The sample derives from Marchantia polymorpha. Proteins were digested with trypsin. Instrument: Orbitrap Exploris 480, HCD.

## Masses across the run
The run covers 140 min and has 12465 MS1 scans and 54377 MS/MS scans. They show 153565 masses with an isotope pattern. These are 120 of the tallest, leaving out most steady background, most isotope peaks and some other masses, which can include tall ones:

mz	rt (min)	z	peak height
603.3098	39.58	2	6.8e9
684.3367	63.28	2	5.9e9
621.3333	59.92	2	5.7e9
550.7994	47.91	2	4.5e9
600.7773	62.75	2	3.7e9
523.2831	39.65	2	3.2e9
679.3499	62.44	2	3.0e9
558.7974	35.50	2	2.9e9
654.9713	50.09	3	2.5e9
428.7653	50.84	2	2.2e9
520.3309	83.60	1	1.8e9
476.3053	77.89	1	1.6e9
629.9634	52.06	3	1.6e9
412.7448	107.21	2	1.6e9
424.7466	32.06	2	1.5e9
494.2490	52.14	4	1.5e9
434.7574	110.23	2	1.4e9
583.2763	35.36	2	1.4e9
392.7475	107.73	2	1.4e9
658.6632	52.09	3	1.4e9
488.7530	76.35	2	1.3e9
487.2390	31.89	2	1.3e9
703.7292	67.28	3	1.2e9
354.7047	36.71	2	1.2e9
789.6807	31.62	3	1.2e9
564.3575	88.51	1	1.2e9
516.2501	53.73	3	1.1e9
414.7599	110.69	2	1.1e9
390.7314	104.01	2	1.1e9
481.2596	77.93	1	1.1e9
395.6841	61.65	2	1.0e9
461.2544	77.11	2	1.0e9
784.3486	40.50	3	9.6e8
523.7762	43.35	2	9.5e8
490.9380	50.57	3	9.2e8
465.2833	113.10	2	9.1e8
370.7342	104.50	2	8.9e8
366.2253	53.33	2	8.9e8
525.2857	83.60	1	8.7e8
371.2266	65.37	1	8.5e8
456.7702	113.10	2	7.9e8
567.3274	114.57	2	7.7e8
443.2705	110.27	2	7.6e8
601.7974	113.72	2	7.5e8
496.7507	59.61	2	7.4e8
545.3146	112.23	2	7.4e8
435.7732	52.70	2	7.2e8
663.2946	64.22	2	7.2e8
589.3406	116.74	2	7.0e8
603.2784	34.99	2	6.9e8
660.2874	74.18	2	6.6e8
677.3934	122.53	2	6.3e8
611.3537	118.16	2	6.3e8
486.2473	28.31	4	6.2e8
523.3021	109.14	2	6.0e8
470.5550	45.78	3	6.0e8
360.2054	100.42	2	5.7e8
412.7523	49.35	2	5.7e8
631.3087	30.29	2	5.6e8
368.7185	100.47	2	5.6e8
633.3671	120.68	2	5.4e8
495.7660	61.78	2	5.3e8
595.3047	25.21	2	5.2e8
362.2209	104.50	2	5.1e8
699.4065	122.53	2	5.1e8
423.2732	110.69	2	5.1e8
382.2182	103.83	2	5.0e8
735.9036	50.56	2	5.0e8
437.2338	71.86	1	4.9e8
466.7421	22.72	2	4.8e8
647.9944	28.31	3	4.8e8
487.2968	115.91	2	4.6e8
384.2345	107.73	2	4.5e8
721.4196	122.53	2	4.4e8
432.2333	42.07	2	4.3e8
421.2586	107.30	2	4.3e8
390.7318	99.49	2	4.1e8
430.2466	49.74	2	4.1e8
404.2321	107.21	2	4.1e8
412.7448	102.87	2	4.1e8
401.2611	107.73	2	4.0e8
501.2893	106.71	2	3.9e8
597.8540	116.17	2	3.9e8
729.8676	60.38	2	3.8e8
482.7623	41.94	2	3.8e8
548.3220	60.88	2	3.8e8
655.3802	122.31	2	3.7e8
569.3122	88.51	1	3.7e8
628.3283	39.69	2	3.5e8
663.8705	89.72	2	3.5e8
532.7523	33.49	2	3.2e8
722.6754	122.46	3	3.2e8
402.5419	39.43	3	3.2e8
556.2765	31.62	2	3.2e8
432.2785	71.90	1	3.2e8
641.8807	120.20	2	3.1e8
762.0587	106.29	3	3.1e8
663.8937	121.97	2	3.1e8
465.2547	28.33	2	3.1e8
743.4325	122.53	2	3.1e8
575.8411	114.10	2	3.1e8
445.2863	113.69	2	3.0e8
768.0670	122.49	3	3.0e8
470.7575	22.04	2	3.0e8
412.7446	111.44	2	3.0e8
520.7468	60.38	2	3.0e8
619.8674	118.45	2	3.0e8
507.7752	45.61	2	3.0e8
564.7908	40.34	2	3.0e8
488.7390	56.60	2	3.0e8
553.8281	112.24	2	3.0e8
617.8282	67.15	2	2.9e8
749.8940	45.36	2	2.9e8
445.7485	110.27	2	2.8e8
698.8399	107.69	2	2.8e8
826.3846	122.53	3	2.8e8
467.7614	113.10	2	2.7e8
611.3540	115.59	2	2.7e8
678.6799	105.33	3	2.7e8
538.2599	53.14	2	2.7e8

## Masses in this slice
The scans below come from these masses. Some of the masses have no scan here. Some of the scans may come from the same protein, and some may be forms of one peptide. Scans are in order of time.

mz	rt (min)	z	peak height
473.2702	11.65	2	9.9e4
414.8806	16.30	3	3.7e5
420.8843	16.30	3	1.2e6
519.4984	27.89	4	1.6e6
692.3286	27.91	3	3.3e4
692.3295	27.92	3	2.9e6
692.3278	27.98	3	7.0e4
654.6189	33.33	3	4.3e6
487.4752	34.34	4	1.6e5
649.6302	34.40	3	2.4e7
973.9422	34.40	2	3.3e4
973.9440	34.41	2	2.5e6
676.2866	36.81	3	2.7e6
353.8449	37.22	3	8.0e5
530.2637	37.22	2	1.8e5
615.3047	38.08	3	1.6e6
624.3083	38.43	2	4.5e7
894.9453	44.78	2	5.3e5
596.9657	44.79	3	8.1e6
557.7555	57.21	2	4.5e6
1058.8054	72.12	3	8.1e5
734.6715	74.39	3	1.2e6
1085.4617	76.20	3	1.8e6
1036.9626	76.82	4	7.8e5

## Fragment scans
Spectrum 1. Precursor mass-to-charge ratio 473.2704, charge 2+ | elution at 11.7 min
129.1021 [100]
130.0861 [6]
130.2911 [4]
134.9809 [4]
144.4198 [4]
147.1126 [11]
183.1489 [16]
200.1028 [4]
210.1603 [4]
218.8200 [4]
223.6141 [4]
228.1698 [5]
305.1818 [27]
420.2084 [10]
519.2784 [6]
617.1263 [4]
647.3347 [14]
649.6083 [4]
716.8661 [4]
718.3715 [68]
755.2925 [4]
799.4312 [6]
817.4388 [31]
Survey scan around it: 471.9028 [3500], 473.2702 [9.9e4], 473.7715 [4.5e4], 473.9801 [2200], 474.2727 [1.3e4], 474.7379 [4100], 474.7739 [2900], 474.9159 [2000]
Fragment ions: y1-H2O = 129.1021 | y8 = 718.3715 | y9 = 817.4388 | y3 = 305.1818 | y7 = 647.3347 | y1 = 147.1126 | y4 = 420.2084 | y5 = 519.2784 | y1-NH3 = 130.0861 | b9 = 799.4312 | b2 = 228.1698 | b2-H2O = 210.1603 | internal AGA = 200.1028
Leading candidate: KVAGAVN(+0.98)GTK, 99%
Protein: 3'-phosphate/5'-hydroxy nucleic acid ligase (AXG93_93s1330, A0A176WT43)

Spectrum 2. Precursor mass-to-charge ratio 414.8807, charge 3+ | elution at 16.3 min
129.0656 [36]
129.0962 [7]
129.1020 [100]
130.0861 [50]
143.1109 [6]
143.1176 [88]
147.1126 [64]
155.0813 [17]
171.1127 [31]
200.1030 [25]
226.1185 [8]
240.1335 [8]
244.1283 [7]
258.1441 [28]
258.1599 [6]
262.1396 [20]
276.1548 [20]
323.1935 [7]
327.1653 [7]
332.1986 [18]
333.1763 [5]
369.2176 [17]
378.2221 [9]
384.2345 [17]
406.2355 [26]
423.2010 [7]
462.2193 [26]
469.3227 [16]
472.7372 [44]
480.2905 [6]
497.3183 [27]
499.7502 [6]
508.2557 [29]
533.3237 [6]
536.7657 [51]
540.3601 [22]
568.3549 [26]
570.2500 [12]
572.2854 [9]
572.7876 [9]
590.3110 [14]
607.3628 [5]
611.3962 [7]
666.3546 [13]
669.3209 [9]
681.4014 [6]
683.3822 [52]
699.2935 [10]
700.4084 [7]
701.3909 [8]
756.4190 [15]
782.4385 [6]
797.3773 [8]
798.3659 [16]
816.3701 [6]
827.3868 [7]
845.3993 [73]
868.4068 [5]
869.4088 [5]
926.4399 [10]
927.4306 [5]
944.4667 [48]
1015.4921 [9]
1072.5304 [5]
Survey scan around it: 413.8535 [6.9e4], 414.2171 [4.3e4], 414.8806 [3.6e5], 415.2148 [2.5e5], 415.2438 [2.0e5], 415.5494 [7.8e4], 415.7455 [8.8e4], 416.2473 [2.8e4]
Fragment ions: y1-H2O = 129.1020 | a2 = 143.1176 | y8 = 845.3993 | y1 = 147.1126 | y11(2+) = 536.7657 | y1-NH3 = 130.0861 | y9 = 944.4667 | y9(2+) = 472.7372 | internal AG = 129.0656 | b2 = 171.1127 | y10(2+) = 508.2557 | y2-H2O = 258.1441 | y4 = 462.2193 | internal AGA = 200.1030 | y2 = 276.1548 | y5 = 590.3110 | y12(2+) iso1 = 572.7876 | y12(2+) = 572.2854 | y8-H2O = 827.3868 | y8(2+) = 423.2010 | y11 = 1072.5304
Leading candidate: VAGAVN(-17.03)GTKGEEK, 70%
Protein: 3'-phosphate/5'-hydroxy nucleic acid ligase (AXG93_93s1330, A0A176WT43), if the peptide is right

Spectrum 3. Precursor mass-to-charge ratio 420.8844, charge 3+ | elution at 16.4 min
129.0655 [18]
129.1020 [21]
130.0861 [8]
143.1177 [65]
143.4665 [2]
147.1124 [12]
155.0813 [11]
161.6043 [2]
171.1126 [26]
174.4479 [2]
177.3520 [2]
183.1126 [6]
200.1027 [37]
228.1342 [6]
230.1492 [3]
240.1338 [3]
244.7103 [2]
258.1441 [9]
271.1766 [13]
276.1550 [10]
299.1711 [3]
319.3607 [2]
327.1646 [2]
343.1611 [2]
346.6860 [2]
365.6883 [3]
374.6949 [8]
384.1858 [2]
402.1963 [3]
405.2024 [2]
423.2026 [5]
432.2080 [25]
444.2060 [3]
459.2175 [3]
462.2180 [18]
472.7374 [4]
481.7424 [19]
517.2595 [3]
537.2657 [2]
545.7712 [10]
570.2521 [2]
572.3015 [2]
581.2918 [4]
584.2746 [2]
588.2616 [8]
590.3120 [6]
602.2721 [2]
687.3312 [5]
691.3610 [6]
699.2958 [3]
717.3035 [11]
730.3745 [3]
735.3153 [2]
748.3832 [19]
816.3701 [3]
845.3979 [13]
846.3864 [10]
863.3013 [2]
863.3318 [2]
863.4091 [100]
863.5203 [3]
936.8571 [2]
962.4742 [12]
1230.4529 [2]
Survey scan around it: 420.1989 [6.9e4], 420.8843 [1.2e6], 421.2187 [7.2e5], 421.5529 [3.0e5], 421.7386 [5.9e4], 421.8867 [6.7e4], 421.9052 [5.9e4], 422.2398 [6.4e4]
Fragment ions: y8 = 863.4091 | a2 = 143.1177 | internal AGA = 200.1027 | b2 = 171.1126 | y8(2+) = 432.2080 | y1-H2O = 129.1020 | y7 = 748.3832 | y9(2+) = 481.7424 | internal AG = 129.0655 | y4 = 462.2180 | a4 = 271.1766 | y8-H2O = 845.3979 | y1 = 147.1124 | y9 = 962.4742 | y11(2+) = 545.7712 | y8-NH3 = 846.3864 | y2 = 276.1550 | y2-H2O = 258.1441 | y7(2+) = 374.6949 | y1-NH3 = 130.0861 | y6 = 691.3610 | y5 = 590.3120 | b3 = 228.1342 | y8-H2O(2+) = 423.2026 | y12(2+) = 581.2918 | y9-H2O(2+) = 472.7374 | internal TK = 230.1492 | y10(2+) = 517.2595 | y7-H2O = 730.3745 | b4 = 299.1711 | y4-H2O = 444.2060 | y7-H2O(2+) = 365.6883 | internal N(+0.98)GTK = 402.1963 | y5-H2O = 572.3015 | internal GAVN(+0.98) = 343.1611
Leading candidate: VAGAVN(+0.98)GTKGEEK, 99%
Protein: 3'-phosphate/5'-hydroxy nucleic acid ligase (AXG93_93s1330, A0A176WT43)

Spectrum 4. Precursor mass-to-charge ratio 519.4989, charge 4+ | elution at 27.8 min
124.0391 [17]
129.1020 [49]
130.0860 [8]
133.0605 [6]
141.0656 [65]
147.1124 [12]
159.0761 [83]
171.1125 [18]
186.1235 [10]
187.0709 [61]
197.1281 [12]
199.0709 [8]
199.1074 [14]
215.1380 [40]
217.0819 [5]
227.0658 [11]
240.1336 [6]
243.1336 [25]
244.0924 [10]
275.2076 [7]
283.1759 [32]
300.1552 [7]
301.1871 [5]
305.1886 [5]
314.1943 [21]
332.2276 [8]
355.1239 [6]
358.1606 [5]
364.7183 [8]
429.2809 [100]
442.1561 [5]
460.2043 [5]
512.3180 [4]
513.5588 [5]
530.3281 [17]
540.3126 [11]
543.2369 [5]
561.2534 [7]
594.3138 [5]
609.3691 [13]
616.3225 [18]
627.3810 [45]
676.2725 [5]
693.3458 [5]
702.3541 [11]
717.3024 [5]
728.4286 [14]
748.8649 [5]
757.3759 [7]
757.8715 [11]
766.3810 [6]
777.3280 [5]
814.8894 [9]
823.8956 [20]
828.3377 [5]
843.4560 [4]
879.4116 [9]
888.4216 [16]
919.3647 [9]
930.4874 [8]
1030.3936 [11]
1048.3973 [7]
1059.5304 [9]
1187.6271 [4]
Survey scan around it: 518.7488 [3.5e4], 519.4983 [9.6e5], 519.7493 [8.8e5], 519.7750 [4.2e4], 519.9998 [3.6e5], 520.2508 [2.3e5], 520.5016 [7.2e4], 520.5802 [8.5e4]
Fragment ions: y4 = 429.2809 | a2 = 159.0761 | b2 = 187.0709 | y1-H2O = 129.1020 | y6 = 627.3810 | internal EI-CO = 215.1380 | internal PGK = 283.1759 | internal EI = 243.1336 | y6(2+) = 314.1943 | y15(2+) = 823.8956 | internal TP-CO = 171.1125 | y5 = 530.3281 | y16(2+) = 888.4216 | internal TP = 199.1074 | y7 = 728.4286 | y6-H2O = 609.3691 | y1 = 147.1124 | y13(2+) = 702.3541 | y14-NH3(2+) = 757.8715 | internal DQ = 244.0924 | internal GK = 186.1235 | y10 = 1059.5304 | y16-H2O(2+) = 879.4116 | y15-H2O(2+) = 814.8894 | internal SE-H2O = 199.0709 | y9 = 930.4874 | y7(2+) = 364.7183 | y3 = 332.2276 | y1-NH3 = 130.0860 | b3 = 300.1552 | y2 = 275.2076 | y14-H2O(2+) = 757.3759 | y14(2+) = 766.3810 | internal IED = 358.1606 | internal SE = 217.0819 | y6-H2O(2+) = 305.1886 | internal KESD = 460.2043 | y11(2+) = 594.3138 | y13-H2O(2+) = 693.3458 | y5-H2O = 512.3180 | y8 = 843.4560 | y11 = 1187.6271
Leading candidate: GEIEDQSEKESDTPTPGKK, 99%
Protein: 3'-phosphate/5'-hydroxy nucleic acid ligase (AXG93_93s1330, A0A176WT43)

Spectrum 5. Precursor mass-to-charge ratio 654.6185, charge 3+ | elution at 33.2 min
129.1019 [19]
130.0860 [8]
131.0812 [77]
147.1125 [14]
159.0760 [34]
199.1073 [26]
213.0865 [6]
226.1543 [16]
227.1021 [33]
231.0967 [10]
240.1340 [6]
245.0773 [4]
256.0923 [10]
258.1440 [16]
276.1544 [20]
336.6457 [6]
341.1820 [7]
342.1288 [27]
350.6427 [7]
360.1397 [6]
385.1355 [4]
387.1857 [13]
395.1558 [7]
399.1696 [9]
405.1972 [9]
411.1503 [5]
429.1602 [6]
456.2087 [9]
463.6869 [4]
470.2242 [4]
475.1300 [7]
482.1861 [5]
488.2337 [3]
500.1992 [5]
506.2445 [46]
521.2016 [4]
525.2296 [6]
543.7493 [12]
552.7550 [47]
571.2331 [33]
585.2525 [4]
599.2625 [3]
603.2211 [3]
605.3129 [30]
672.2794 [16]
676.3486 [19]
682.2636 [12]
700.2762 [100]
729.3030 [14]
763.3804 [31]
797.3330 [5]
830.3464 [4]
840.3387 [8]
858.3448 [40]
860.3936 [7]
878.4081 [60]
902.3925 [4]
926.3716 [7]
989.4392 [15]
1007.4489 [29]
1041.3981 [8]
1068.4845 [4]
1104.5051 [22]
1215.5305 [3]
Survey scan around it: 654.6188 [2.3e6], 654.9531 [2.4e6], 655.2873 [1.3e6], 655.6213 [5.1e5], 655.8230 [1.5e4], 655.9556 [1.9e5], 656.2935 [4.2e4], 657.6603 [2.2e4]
Fragment ions: internal PKDDDE = 700.2762 | a2 = 131.0812 | y8 = 878.4081 | y10(2+) = 552.7550 | y4 = 506.2445 | b8 = 858.3448 | b2 = 159.0760 | internal EP = 227.1021 | internal PKDDD = 571.2331 | y7 = 763.3804 | y5 = 605.3129 | y9 = 1007.4489 | internal DEP = 342.1288 | internal EP-CO = 199.1073 | y10 = 1104.5051 | y2 = 276.1544 | y6 = 676.3486 | y1-H2O = 129.1019 | y2-H2O = 258.1440 | internal PK = 226.1543 | y9-H2O = 989.4392 | b7 = 729.3030 | y1 = 147.1125 | y3-H2O = 387.1857 | y10-H2O(2+) = 543.7493 | internal TE = 231.0967 | y3 = 405.1972 | internal PKDD = 456.2087 | y1-NH3 = 130.0860 | b8-H2O = 840.3387 | internal DDDE = 475.1300 | y8-H2O = 860.3936 | internal PKD = 341.1820 | internal PEDS = 429.1602 | internal TEE = 360.1397 | internal TE-H2O = 213.0865 | internal PEDSA = 500.1992 | y16(2+) = 902.3925 | a8 = 830.3464 | internal DE = 245.0773 | y4-H2O = 488.2337 | y11-H2O = 1215.5305 | internal PEDSAV = 599.2625
Leading candidate: SAPKDDDEPEDSAVTEEK, 99%
Protein: 3'-phosphate/5'-hydroxy nucleic acid ligase (AXG93_93s1330, A0A176WT43)

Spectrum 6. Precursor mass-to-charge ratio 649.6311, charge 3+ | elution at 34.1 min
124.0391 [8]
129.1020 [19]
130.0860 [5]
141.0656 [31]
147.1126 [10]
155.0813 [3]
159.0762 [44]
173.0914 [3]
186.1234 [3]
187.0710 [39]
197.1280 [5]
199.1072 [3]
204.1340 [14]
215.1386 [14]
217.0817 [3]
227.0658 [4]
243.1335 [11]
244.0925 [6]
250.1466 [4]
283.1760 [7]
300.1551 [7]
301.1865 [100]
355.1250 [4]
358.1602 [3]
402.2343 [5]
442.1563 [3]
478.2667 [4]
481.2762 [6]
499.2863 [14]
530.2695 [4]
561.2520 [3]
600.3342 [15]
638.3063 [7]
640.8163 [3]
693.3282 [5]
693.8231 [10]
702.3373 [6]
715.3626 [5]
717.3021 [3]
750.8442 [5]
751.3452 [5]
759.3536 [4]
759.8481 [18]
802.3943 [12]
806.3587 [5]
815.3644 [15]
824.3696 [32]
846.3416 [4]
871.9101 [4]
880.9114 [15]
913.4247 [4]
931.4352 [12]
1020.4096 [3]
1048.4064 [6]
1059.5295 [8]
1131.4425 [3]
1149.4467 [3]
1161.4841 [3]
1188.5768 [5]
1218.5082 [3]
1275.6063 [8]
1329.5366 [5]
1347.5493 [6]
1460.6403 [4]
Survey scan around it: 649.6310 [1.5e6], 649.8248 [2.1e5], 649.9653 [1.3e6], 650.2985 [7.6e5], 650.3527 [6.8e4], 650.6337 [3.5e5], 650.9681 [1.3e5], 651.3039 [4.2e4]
Against scan 4, the neutral mass is about 128.10 Da lighter. Shared peaks include scan 4's b2, b3 and y1. Moved by the same mass, divided by the ion's charge: scan 4's y3 to 204.1340 (y2 here), y4 to 301.1865 (y3 here), y5 to 402.2343 (y4 here), y6 to 499.2863 (y5 here), y6(2+) to 250.1466 (y5(2+) here).
Fragment ions: y3 = 301.1865 | a2 = 159.0762 | b2 = 187.0710 | y15(2+) = 824.3696 | y1-H2O = 129.1020 | y14(2+) = 759.8481 | y6 = 600.3342 | y15-H2O(2+) = 815.3644 | y16(2+) = 880.9114 | y2 = 204.1340 | y5 = 499.2863 | internal EI-CO = 215.1386 | y9 = 931.4352 | y8 = 802.3943 | internal EI = 243.1335 | y1 = 147.1126 | y13-NH3(2+) = 693.8231 | y12 = 1275.6063 | y10 = 1059.5295 | y12(2+) = 638.3063 | y3-H2O = 283.1760 | b3 = 300.1551 | internal DQ = 244.0925 | y13(2+) = 702.3373 | y5-H2O = 481.2762 | b12 = 1347.5493 | y4 = 402.2343 | b12-H2O = 1329.5366 | y7 = 715.3626 | y1-NH3 = 130.0860 | y13-H2O(2+) = 693.3282 | y14-H2O(2+) iso1 = 751.3452 | y14-H2O(2+) = 750.8442 | y11 = 1188.5768 | y10(2+) = 530.2695 | y16-H2O(2+) = 871.9101 | y9-H2O = 913.4247 | y5(2+) = 250.1466 | internal IED = 358.1602 | internal TP = 199.1072 | internal SE = 217.0817 | internal PG = 155.0813 | y2-H2O = 186.1234
Leading candidate: GEIEDQSEKESDTPTPGK, 99%
Protein: 3'-phosphate/5'-hydroxy nucleic acid ligase (AXG93_93s1330, A0A176WT43)

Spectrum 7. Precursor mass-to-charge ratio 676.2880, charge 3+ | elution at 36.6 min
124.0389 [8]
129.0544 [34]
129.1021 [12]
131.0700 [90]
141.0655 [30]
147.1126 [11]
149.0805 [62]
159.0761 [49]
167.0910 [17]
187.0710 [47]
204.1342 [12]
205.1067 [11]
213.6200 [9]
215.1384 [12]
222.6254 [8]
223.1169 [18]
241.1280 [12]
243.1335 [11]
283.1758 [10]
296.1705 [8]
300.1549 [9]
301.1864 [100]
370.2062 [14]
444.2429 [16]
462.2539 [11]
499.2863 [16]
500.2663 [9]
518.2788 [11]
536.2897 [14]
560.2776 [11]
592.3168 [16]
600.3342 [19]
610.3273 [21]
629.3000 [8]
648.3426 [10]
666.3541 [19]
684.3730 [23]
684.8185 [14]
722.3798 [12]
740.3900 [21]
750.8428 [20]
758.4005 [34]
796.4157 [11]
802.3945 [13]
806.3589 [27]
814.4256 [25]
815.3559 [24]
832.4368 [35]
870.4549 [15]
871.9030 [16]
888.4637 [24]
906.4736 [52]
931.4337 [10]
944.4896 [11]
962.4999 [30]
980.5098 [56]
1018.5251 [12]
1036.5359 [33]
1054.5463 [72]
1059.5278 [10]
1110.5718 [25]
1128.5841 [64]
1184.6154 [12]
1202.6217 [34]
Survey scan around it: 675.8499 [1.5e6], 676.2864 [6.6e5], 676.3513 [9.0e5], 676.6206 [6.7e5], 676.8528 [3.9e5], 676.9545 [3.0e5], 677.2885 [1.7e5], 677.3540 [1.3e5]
Compared with scan 6, the neutral mass is about 79.97 Da heavier. The peaks in common include scan 6's y1, y2, y3, y5, y6, y8, y9 and y10.
Fragment ions: y3 = 301.1864 | a2 = 159.0761 | b2 = 187.0710 | y14-H3PO4(2+) = 750.8428 | y6 = 600.3342 | y5 = 499.2863 | y16-H3PO4(2+) = 871.9030 | y8 = 802.3945 | y2 = 204.1342 | y1-H2O = 129.1021 | y1 = 147.1126 | y9 = 931.4337 | y3-H2O = 283.1758 | y10 = 1059.5278 | b3 = 300.1549 | y12-H3PO4(2+) = 629.3000
Leading candidate: GEIEDQS(+79.97)EKESDTPTPGK, 98%
Protein: 3'-phosphate/5'-hydroxy nucleic acid ligase (AXG93_93s1330, A0A176WT43)

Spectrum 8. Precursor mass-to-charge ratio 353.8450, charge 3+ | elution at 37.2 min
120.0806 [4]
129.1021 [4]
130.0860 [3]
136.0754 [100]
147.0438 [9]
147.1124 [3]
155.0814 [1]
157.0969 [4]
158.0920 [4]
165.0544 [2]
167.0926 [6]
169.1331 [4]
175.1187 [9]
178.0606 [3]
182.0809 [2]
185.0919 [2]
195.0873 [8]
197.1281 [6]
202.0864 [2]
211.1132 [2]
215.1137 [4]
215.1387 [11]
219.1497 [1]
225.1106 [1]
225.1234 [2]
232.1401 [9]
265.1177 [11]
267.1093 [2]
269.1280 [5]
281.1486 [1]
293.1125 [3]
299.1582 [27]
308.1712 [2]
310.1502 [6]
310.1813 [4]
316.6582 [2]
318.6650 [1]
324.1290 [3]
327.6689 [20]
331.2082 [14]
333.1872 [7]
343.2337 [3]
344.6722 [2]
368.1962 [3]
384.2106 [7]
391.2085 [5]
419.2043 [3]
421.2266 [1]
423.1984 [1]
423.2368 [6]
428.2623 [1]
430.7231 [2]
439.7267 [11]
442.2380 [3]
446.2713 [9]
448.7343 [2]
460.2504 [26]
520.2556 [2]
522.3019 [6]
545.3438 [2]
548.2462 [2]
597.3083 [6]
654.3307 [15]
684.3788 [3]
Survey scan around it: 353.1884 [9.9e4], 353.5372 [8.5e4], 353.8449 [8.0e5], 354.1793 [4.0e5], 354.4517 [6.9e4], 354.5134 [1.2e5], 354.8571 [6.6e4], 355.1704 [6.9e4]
Fragment ions: Imm-Y = 136.0754 | y5(2+) = 299.1582 | y4 = 460.2504 | y6(2+) = 327.6689 | y6 = 654.3307 | y3 = 331.2082 | y8-H2O(2+) = 439.7267 | a2 = 265.1177 | y2 = 232.1401 | y1 = 175.1187 | internal GH = 195.0873 | y7(2+) = 384.2106 | internal GH-CO = 167.0926 | y5 = 597.3083 | y2-NH3 = 215.1137 | y1-NH3 = 158.0920 | internal VG = 157.0969 | internal VG-CO = 129.1021 | b2 = 293.1125 | y4-H2O = 442.2380 | internal GHE = 324.1290 | internal LGH = 308.1712 | y8(2+) = 448.7343 | internal HE = 267.1093 | internal GHEV = 423.1984 | y6-H2O(2+) = 318.6650
Leading candidate: YELGHEVGR, 99%
Protein: Protein kinase domain-containing protein (AXG93_763s1420, A0A176WPR4)

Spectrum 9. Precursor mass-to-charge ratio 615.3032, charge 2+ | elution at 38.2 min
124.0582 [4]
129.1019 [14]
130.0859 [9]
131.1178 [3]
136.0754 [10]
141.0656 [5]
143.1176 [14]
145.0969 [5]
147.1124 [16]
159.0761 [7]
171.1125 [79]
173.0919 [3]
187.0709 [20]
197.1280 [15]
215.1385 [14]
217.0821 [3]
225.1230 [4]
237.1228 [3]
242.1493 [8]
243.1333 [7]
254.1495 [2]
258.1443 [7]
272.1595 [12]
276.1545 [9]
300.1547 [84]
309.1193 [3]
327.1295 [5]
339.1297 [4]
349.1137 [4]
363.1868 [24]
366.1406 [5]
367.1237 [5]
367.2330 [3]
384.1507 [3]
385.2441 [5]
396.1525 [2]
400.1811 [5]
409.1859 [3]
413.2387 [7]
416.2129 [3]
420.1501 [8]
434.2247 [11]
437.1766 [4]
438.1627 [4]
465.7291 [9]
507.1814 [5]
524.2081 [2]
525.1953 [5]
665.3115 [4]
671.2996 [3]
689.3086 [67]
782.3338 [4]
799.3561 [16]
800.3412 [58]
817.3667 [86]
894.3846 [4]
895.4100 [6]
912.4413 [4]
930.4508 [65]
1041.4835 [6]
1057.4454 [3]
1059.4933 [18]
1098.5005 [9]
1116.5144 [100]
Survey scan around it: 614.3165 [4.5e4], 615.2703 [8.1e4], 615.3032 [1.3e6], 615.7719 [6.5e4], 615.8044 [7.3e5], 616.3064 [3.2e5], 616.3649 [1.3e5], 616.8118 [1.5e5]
Fragment ions: y11 = 1116.5144 | y8 = 817.3667 | b3 = 300.1547 | b2 = 171.1125 | y7 = 689.3086 | y9 = 930.4508 | y8-NH3 = 800.3412 | y3 = 363.1868 | internal GE = 187.0709 | y10 = 1059.4933 | y8-H2O = 799.3561 | y1 = 147.1124 | y1-H2O = 129.1019 | internal EL-CO = 215.1385 | a2 = 143.1176 | a3 = 272.1595 | y4 = 434.2247 | y2 = 276.1545 | y11-H2O = 1098.5005 | y9(2+) = 465.7291 | y1-NH3 = 130.0859 | internal LQ = 242.1493 | internal EL = 243.1333 | internal GT = 159.0761 | y2-H2O = 258.1443 | b4 = 413.2387 | y10-H2O = 1041.4835 | internal GT-H2O = 141.0656 | a4 = 385.2441 | internal TA-CO = 145.0969 | internal N(-17.03)GTA = 327.1295 | y8-H2O(2+) = 400.1811 | internal EL-H2O = 225.1230 | y9-H2O = 912.4413 | internal QN(-17.03)GT = 384.1507 | y7-H2O = 671.2996 | internal TA = 173.0919 | internal SE = 217.0821 | y8(2+) = 409.1859 | y4-H2O = 416.2129
Leading candidate: IGELQN(-17.03)GTASEK, 70%
Protein: 3'-phosphate/5'-hydroxy nucleic acid ligase (AXG93_93s1330, A0A176WT43), if the peptide is right

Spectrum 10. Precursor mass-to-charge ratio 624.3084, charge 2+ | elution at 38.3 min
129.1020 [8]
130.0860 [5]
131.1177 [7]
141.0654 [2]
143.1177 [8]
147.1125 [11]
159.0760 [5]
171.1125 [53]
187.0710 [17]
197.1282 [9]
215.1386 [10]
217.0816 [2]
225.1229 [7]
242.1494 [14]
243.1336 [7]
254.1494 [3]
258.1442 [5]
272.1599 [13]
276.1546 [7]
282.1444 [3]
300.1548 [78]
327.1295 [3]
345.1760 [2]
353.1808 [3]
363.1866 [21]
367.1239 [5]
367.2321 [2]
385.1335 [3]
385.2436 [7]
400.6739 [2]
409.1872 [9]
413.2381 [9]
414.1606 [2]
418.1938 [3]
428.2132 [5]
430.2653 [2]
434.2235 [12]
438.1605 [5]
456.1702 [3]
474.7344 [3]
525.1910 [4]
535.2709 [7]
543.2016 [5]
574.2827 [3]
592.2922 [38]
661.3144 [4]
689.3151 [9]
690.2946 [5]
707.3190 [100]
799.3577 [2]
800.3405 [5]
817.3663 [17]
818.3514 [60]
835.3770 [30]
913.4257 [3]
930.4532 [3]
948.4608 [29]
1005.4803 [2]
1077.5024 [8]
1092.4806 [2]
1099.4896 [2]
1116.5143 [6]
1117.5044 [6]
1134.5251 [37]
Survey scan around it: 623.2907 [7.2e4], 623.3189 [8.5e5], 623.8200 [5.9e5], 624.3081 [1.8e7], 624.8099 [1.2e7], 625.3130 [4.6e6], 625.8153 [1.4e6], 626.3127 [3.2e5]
Fragment ions: y7 = 707.3190 | b3 = 300.1548 | y8-NH3 = 818.3514 | b2 = 171.1125 | y6 = 592.2922 | y11 = 1134.5251 | y8 = 835.3770 | y9 = 948.4608 | y3 = 363.1866 | y8-H2O = 817.3663 | internal GE = 187.0710 | internal LQ = 242.1494 | a3 = 272.1599 | y4 = 434.2235 | y1 = 147.1125 | internal EL-CO = 215.1386 | y8-H2O(2+) = 409.1872 | y7-H2O = 689.3151 | b4 = 413.2381 | y1-H2O = 129.1020 | a2 = 143.1177 | y10 = 1077.5024 | y5 = 535.2709 | a4 = 385.2436 | internal EL = 243.1336 | internal EL-H2O = 225.1229 | y2 = 276.1546 | y11-NH3 = 1117.5044 | y11-H2O = 1116.5143 | y2-H2O = 258.1442 | internal GT = 159.0760 | y1-NH3 = 130.0860 | internal GELQ = 428.2132 | y7-NH3 = 690.2946 | y6-H2O = 574.2827 | y9-H2O = 930.4532 | y8(2+) = 418.1938 | y9(2+) = 474.7344 | b3-H2O = 282.1444 | y3-H2O = 345.1760 | internal GT-H2O = 141.0654 | internal SE = 217.0816
Leading candidate: IGELQN(+0.98)GTASEK, 99%
Protein: 3'-phosphate/5'-hydroxy nucleic acid ligase (AXG93_93s1330, A0A176WT43)

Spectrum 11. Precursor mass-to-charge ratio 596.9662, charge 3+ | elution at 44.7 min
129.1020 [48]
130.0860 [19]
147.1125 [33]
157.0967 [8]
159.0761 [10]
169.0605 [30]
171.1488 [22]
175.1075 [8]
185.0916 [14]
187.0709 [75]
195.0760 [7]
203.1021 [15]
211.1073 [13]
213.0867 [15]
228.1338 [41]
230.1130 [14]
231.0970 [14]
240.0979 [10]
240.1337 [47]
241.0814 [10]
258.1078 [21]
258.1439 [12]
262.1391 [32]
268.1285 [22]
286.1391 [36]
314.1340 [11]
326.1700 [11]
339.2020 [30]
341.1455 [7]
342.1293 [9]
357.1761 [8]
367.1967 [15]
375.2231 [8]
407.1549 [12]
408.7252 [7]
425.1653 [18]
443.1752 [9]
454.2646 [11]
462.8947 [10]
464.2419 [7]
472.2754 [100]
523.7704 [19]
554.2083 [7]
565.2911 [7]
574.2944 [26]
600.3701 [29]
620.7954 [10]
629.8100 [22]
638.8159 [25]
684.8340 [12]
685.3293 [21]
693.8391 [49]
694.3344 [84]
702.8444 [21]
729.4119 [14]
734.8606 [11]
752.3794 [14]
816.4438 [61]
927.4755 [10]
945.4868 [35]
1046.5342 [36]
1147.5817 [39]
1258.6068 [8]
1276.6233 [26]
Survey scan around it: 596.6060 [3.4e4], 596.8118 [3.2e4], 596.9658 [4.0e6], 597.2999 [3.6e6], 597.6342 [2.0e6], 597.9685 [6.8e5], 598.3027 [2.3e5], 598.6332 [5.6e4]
Fragment ions: y4 = 472.2754 | y12-NH3(2+) = 694.3344 | b2 = 187.0709 | y7 = 816.4438 | y12-H2O(2+) = 693.8391 | y1-H2O = 129.1020 | internal VQ = 228.1338 | y10 = 1147.5817 | b3 = 286.1391 | y9 = 1046.5342 | y8 = 945.4868 | y1 = 147.1125 | y2 = 262.1391 | b2-H2O = 169.0605 | y5 = 600.3701 | y10(2+) = 574.2944 | y11 = 1276.6233 | y11(2+) = 638.8159 | y11-H2O(2+) = 629.8100 | b3-H2O = 268.1285 | internal QE = 258.1078 | y12(2+) = 702.8444 | y1-NH3 = 130.0860 | y9(2+) = 523.7704 | internal ET-H2O = 213.0867 | internal TT = 203.1021 | b4-H2O = 367.1967 | internal QE-CO = 230.1130 | internal ET = 231.0970 | y13(2+) = 752.3794 | y6 = 729.4119 | internal TT-H2O = 185.0916 | a3 = 258.1439 | internal PLD = 326.1700 | y4-H2O = 454.2646 | internal QE-H2O = 240.0979 | y8-H2O = 927.4755 | a2 = 159.0761 | internal GV = 157.0967 | y3 = 375.2231 | y11-H2O = 1258.6068 | internal TT-CO = 175.1075 | internal VQE = 357.1761 | y7(2+) = 408.7252 | y8-H2O(2+) = 464.2419 | y10-H2O(2+) = 565.2911
Leading candidate: EGVVQETTESEKPLDK, 99%
Protein: Protein kinase domain-containing protein (AXG93_763s1420, A0A176WPR4)

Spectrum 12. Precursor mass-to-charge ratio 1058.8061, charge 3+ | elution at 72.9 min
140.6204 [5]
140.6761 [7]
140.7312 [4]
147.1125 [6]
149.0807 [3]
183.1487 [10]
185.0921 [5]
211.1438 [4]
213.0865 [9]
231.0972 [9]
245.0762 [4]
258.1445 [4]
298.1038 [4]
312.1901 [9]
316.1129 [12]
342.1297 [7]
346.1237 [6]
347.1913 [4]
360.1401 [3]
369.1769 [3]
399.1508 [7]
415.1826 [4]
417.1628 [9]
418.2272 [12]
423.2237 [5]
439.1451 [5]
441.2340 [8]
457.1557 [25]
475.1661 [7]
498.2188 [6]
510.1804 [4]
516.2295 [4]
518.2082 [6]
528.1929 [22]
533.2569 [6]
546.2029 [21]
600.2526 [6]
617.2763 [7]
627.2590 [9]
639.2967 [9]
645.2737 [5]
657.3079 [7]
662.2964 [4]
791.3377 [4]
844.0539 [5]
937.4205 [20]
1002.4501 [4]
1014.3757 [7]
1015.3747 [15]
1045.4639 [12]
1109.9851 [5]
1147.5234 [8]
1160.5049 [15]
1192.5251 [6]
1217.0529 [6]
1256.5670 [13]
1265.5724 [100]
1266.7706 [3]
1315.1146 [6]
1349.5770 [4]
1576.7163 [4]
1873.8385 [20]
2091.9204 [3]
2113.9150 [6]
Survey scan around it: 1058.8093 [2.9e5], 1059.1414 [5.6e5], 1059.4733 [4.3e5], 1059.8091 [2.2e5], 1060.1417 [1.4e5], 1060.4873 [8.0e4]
Fragment ions: y23(2+) = 1265.5724 | b4-H2O = 457.1557 | b5-H2O = 528.1929 | b5 = 546.2029 | y17 = 1873.8385 | y17(2+) = 937.4205 | y21(2+) = 1160.5049 | y23-H2O(2+) = 1256.5670 | y4 = 418.2272 | y19(2+) = 1045.4639 | internal EDA = 316.1129 | internal PL-CO = 183.1487 | b6-H2O = 627.2590 | internal PLT = 312.1901 | b2 = 231.0972 | internal TEDA = 417.1628 | b2-H2O = 213.0865 | y10 = 1147.5234 | internal PLTE = 441.2340 | b4 = 475.1661 | a6 = 617.2763 | b3-H2O = 342.1297 | internal PLTESE = 657.3079 | y1 = 147.1125 | y24(2+) = 1315.1146 | b22(2+) = 1192.5251 | a5 = 518.2082 | internal TED = 346.1237 | y5 = 533.2569 | y22(2+) = 1217.0529 | y20(2+) = 1109.9851 | b6 = 645.2737 | internal EDAV = 415.1826 | y7 = 791.3377 | internal ED = 245.0762 | y12 = 1349.5770 | y5-NH3 = 516.2295 | internal EDA-H2O = 298.1038 | y3 = 347.1913 | internal PL = 211.1438 | y14 = 1576.7163 | y6 = 662.2964 | y2-H2O = 258.1445 | b3 = 360.1401
Leading candidate: ETEDAVPLTESEPEANLSDRAEEEDAAEK, 99%
Protein: 3'-phosphate/5'-hydroxy nucleic acid ligase (AXG93_93s1330, A0A176WT43)

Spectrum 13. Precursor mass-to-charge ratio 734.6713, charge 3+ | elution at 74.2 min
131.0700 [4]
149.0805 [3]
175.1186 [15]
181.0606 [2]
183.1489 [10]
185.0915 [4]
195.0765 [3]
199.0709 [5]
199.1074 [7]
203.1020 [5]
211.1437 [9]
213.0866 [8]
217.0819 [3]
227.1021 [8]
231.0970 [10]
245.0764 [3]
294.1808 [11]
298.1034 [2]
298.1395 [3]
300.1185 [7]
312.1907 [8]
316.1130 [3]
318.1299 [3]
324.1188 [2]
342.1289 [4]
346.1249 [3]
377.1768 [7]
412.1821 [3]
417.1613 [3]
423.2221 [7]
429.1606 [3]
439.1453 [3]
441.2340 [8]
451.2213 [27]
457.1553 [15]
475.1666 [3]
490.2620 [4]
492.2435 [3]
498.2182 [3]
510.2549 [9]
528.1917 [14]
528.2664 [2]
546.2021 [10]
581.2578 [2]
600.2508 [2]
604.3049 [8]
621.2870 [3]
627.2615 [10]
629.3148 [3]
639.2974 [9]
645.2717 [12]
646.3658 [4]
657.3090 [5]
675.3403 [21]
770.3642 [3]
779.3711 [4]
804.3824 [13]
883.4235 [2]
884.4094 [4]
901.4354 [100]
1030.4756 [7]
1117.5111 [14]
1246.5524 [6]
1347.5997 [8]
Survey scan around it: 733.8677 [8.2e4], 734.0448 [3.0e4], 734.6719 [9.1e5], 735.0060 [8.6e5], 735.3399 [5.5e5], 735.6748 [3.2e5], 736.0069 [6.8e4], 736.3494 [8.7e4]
Relative to scan 12, the neutral mass is about 972.40 Da lighter. Recurring here: scan 12's b2, b4, b5 and b6. Moved by the same mass, divided by the ion's charge: that scan's y10 to 175.1186 (y1 here), y12 to 377.1768 (y3 here), y14 to 604.3049 (y5 here), y17 to 901.4354 (y8 here), y17(2+) to 451.2213 (y8(2+) here).
Fragment ions: y8 = 901.4354 | y8(2+) = 451.2213 | y6 = 675.3403 | y1 = 175.1186 | b4-H2O = 457.1553 | y10 = 1117.5111 | b5-H2O = 528.1917 | y7 = 804.3824 | b6 = 645.2717 | internal PLT-H2O = 294.1808 | b6-H2O = 627.2615 | b2 = 231.0970 | b5 = 546.2021 | internal PL-CO = 183.1489 | internal PL = 211.1437 | internal PLT = 312.1907 | internal PLTE = 441.2340 | y12 = 1347.5997 | internal EP = 227.1021 | y5 = 604.3049 | b2-H2O = 213.0866 | internal TES-H2O = 300.1185 | y3 = 377.1768 | internal EP-CO = 199.1074 | y9 = 1030.4756 | y11 = 1246.5524 | a2 = 203.1020 | internal PLTESE = 657.3090 | internal ES-H2O = 199.0709 | y14(2+) = 779.3711 | y8-NH3 = 884.4094 | y4 = 490.2620 | b3-H2O = 342.1289 | internal ED = 245.0764 | internal EDA = 316.1130 | internal TED = 346.1249 | y14-H2O(2+) = 770.3642 | internal ES = 217.0819 | internal PEAN = 412.1821 | b4 = 475.1666 | internal TEDA = 417.1613 | internal PEA = 298.1395 | internal TES = 318.1299 | internal EDA-H2O = 298.1034 | internal PLTES = 528.2664 | y8-H2O = 883.4235
Leading candidate: ETEDAVPLTESEPEANLSDR, 99%
Protein: 3'-phosphate/5'-hydroxy nucleic acid ligase (AXG93_93s1330, A0A176WT43)

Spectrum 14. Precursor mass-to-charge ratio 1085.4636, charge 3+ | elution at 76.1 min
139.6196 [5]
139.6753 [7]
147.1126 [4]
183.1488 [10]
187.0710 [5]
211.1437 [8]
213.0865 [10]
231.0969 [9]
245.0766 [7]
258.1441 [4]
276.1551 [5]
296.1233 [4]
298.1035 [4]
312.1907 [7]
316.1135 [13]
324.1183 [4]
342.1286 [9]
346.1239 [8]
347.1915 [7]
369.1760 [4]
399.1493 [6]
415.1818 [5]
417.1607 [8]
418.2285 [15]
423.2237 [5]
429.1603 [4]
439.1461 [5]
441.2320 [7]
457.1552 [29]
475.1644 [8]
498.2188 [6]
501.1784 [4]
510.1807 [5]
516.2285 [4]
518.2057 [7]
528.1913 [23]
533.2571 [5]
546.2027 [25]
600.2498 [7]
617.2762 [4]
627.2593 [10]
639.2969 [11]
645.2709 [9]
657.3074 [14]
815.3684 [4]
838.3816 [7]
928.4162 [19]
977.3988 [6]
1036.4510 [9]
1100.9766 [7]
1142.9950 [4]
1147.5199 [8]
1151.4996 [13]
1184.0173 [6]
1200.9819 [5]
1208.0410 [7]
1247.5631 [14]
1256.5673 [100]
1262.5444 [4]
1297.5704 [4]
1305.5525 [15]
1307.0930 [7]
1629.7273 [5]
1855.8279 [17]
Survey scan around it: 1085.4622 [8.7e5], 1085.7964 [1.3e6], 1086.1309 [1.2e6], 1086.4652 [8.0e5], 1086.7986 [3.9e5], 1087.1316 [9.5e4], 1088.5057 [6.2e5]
Compared with scan 12, the neutral mass is about 79.97 Da heavier. Shared peaks include scan 12's b4, b5, b6, y1, y3, y4, y5 and y10. Moved by the same mass, divided by the ion's charge: scan 12's y17(2+) to 977.3988, y23(2+) to 1305.5525.
Fragment ions: y23-H3PO4(2+) = 1256.5673 | b4-H2O = 457.1552 | b5 = 546.2027 | b5-H2O = 528.1913 | y17-H3PO4(2+) = 928.4162 | y17-H3PO4 = 1855.8279 | y4 = 418.2285 | y23(2+) = 1305.5525 | internal PLTESE = 657.3074 | y21-H3PO4(2+) = 1151.4996 | internal EDA = 316.1135 | b6-H2O = 627.2593 | b2-H2O = 213.0865 | internal PL-CO = 183.1488 | y19-H3PO4(2+) = 1036.4510 | b3-H2O = 342.1286 | b6 = 645.2709 | b2 = 231.0969 | y10 = 1147.5199 | internal TEDA = 417.1607 | internal PL = 211.1437 | b4 = 475.1644 | internal TED = 346.1239 | internal PLTE = 441.2320 | a5 = 518.2057 | y20-H3PO4(2+) = 1100.9766 | internal ED = 245.0766 | y22-H3PO4(2+) = 1208.0410 | y3 = 347.1915 | internal PLT = 312.1907 | y17(2+) = 977.3988 | y2 = 276.1551 | internal EDAV = 415.1818 | y15-H3PO4 = 1629.7273 | y5 = 533.2571 | internal DA = 187.0710 | a6 = 617.2762 | y5-NH3 = 516.2285 | y15-H3PO4(2+) = 815.3684 | y2-H2O = 258.1441 | y1 = 147.1126 | y11 = 1262.5444 | internal EDA-H2O = 298.1035
Leading candidate: ETEDAVPLTESEPEANLS(+79.97)DRAEEEDAAEK, 85%
Protein: 3'-phosphate/5'-hydroxy nucleic acid ligase (AXG93_93s1330, A0A176WT43)

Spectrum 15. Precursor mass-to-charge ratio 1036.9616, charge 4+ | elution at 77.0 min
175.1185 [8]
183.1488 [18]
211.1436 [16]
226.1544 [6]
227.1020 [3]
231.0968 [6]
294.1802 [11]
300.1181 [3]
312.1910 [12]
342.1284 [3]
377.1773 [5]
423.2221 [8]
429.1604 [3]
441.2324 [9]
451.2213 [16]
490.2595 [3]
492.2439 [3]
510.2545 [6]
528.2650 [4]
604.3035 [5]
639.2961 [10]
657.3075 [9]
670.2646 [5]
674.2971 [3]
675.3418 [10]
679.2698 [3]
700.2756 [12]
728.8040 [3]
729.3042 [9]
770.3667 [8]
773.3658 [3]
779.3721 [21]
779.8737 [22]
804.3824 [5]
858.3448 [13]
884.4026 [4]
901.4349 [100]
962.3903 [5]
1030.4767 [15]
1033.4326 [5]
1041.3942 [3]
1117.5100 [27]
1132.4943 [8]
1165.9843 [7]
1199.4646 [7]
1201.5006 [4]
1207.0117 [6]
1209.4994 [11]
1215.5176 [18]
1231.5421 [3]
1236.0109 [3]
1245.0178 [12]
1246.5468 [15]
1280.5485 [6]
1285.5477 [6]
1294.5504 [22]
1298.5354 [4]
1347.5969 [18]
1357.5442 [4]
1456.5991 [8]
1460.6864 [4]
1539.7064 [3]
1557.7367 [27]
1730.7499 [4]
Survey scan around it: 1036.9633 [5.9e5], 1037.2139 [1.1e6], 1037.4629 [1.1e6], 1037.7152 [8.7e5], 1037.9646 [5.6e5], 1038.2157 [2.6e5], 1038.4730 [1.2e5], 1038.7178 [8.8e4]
Against scan 13, this peptide measures about 1942.83 Da heavier. The peaks in common include that scan's y7, y8, y8(2+), y9, y10, y11, y12 and y14(2+).
Fragment ions: y8 = 901.4349 | y14 = 1557.7367 | y10 = 1117.5100 | y14(2+) iso1 = 779.8737 | b24(2+) = 1294.5504 | y14(2+) = 779.3721 | y12 = 1347.5969 | internal PL-CO = 183.1488 | y8(2+) = 451.2213 | internal PL = 211.1436 | y11 = 1246.5468 | y9 = 1030.4767 | b8 = 858.3448 | internal PKDDDE = 700.2756 | internal PLT = 312.1910 | b23(2+) = 1245.0178 | internal PLT-H2O = 294.1802 | b22(2+) = 1209.4994 | y6 = 675.3418 | internal PLTE = 441.2324 | b7 = 729.3042 | internal PLTESE = 657.3075 | b14 = 1456.5991 | y14-H2O(2+) = 770.3667 | y1 = 175.1185 | b11 = 1199.4646 | b24-H2O(2+) = 1285.5477 | internal PK = 226.1544 | internal TE = 231.0968 | y5 = 604.3035 | b13-H2O(2+) = 670.2646 | y3 = 377.1773 | y7 = 804.3824 | b13 = 1357.5442 | y13 = 1460.6864 | internal PLTES = 528.2650 | y8-NH3 = 884.4026 | internal DEP = 342.1284 | b13(2+) = 679.2698 | internal EP = 227.1020 | internal PEDS = 429.1604 | b23-H2O(2+) = 1236.0109 | y12(2+) = 674.2971 | y4 = 490.2595 | b14(2+) = 728.8040
Leading candidate: SAPKDDDEPEDSAVTEEKETEDAVPLTESEPEANLSDR, 99%
Protein: 3'-phosphate/5'-hydroxy nucleic acid ligase (AXG93_93s1330, A0A176WT43)

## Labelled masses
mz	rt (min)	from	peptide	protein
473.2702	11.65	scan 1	KVAGAVN(+0.98)GTK	3'-phosphate/5'-hydroxy nucleic acid ligase (A0A176WT43)
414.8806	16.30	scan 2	VAGAVN(-17.03)GTKGEEK (uncertain)	3'-phosphate/5'-hydroxy nucleic acid ligase (A0A176WT43), if the peptide is right
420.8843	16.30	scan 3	VAGAVN(+0.98)GTKGEEK	3'-phosphate/5'-hydroxy nucleic acid ligase (A0A176WT43)
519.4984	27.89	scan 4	GEIEDQSEKESDTPTPGKK	3'-phosphate/5'-hydroxy nucleic acid ligase (A0A176WT43)
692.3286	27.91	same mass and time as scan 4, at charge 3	GEIEDQSEKESDTPTPGKK	3'-phosphate/5'-hydroxy nucleic acid ligase (A0A176WT43)
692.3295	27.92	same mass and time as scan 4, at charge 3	GEIEDQSEKESDTPTPGKK	3'-phosphate/5'-hydroxy nucleic acid ligase (A0A176WT43)
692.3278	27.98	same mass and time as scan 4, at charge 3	GEIEDQSEKESDTPTPGKK	3'-phosphate/5'-hydroxy nucleic acid ligase (A0A176WT43)
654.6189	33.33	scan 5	SAPKDDDEPEDSAVTEEK	3'-phosphate/5'-hydroxy nucleic acid ligase (A0A176WT43)
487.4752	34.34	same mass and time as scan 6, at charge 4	GEIEDQSEKESDTPTPGK	3'-phosphate/5'-hydroxy nucleic acid ligase (A0A176WT43)
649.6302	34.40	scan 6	GEIEDQSEKESDTPTPGK	3'-phosphate/5'-hydroxy nucleic acid ligase (A0A176WT43)
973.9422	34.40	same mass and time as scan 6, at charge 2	GEIEDQSEKESDTPTPGK	3'-phosphate/5'-hydroxy nucleic acid ligase (A0A176WT43)
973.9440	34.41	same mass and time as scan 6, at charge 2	GEIEDQSEKESDTPTPGK	3'-phosphate/5'-hydroxy nucleic acid ligase (A0A176WT43)
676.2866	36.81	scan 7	GEIEDQS(+79.97)EKESDTPTPGK	3'-phosphate/5'-hydroxy nucleic acid ligase (A0A176WT43)
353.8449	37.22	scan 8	YELGHEVGR	Protein kinase domain-containing protein (A0A176WPR4)
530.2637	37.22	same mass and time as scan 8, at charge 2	YELGHEVGR	Protein kinase domain-containing protein (A0A176WPR4)
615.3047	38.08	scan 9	IGELQN(-17.03)GTASEK (uncertain)	3'-phosphate/5'-hydroxy nucleic acid ligase (A0A176WT43), if the peptide is right
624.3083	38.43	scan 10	IGELQN(+0.98)GTASEK	3'-phosphate/5'-hydroxy nucleic acid ligase (A0A176WT43)
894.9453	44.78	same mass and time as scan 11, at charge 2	EGVVQETTESEKPLDK	Protein kinase domain-containing protein (A0A176WPR4)
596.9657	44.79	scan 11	EGVVQETTESEKPLDK	Protein kinase domain-containing protein (A0A176WPR4)
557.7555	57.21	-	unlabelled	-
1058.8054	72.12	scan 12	ETEDAVPLTESEPEANLSDRAEEEDAAEK	3'-phosphate/5'-hydroxy nucleic acid ligase (A0A176WT43)
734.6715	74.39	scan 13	ETEDAVPLTESEPEANLSDR	3'-phosphate/5'-hydroxy nucleic acid ligase (A0A176WT43)
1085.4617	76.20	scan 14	ETEDAVPLTESEPEANLS(+79.97)DRAEEEDAAEK	3'-phosphate/5'-hydroxy nucleic acid ligase (A0A176WT43)
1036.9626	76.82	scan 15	SAPKDDDEPEDSAVTEEKETEDAVPLTESEPEANLSDR	3'-phosphate/5'-hydroxy nucleic acid ligase (A0A176WT43)

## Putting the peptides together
- Scans 1, 3, 4, 5, 6, 7, 10, 12, 13, 14 and 15: 9 peptides of 3'-phosphate/5'-hydroxy nucleic acid ligase (AXG93_93s1330, A0A176WT43). These scans cover residues 661-707, 719-730, 739-752 and 765-783 of its 1488 residues. Scans 2 and 9 may belong here too.
- Scans 8 and 11: 2 peptides of Protein kinase domain-containing protein (AXG93_763s1420, A0A176WPR4). These scans cover residues 97-112 and 124-132 of its 634 residues.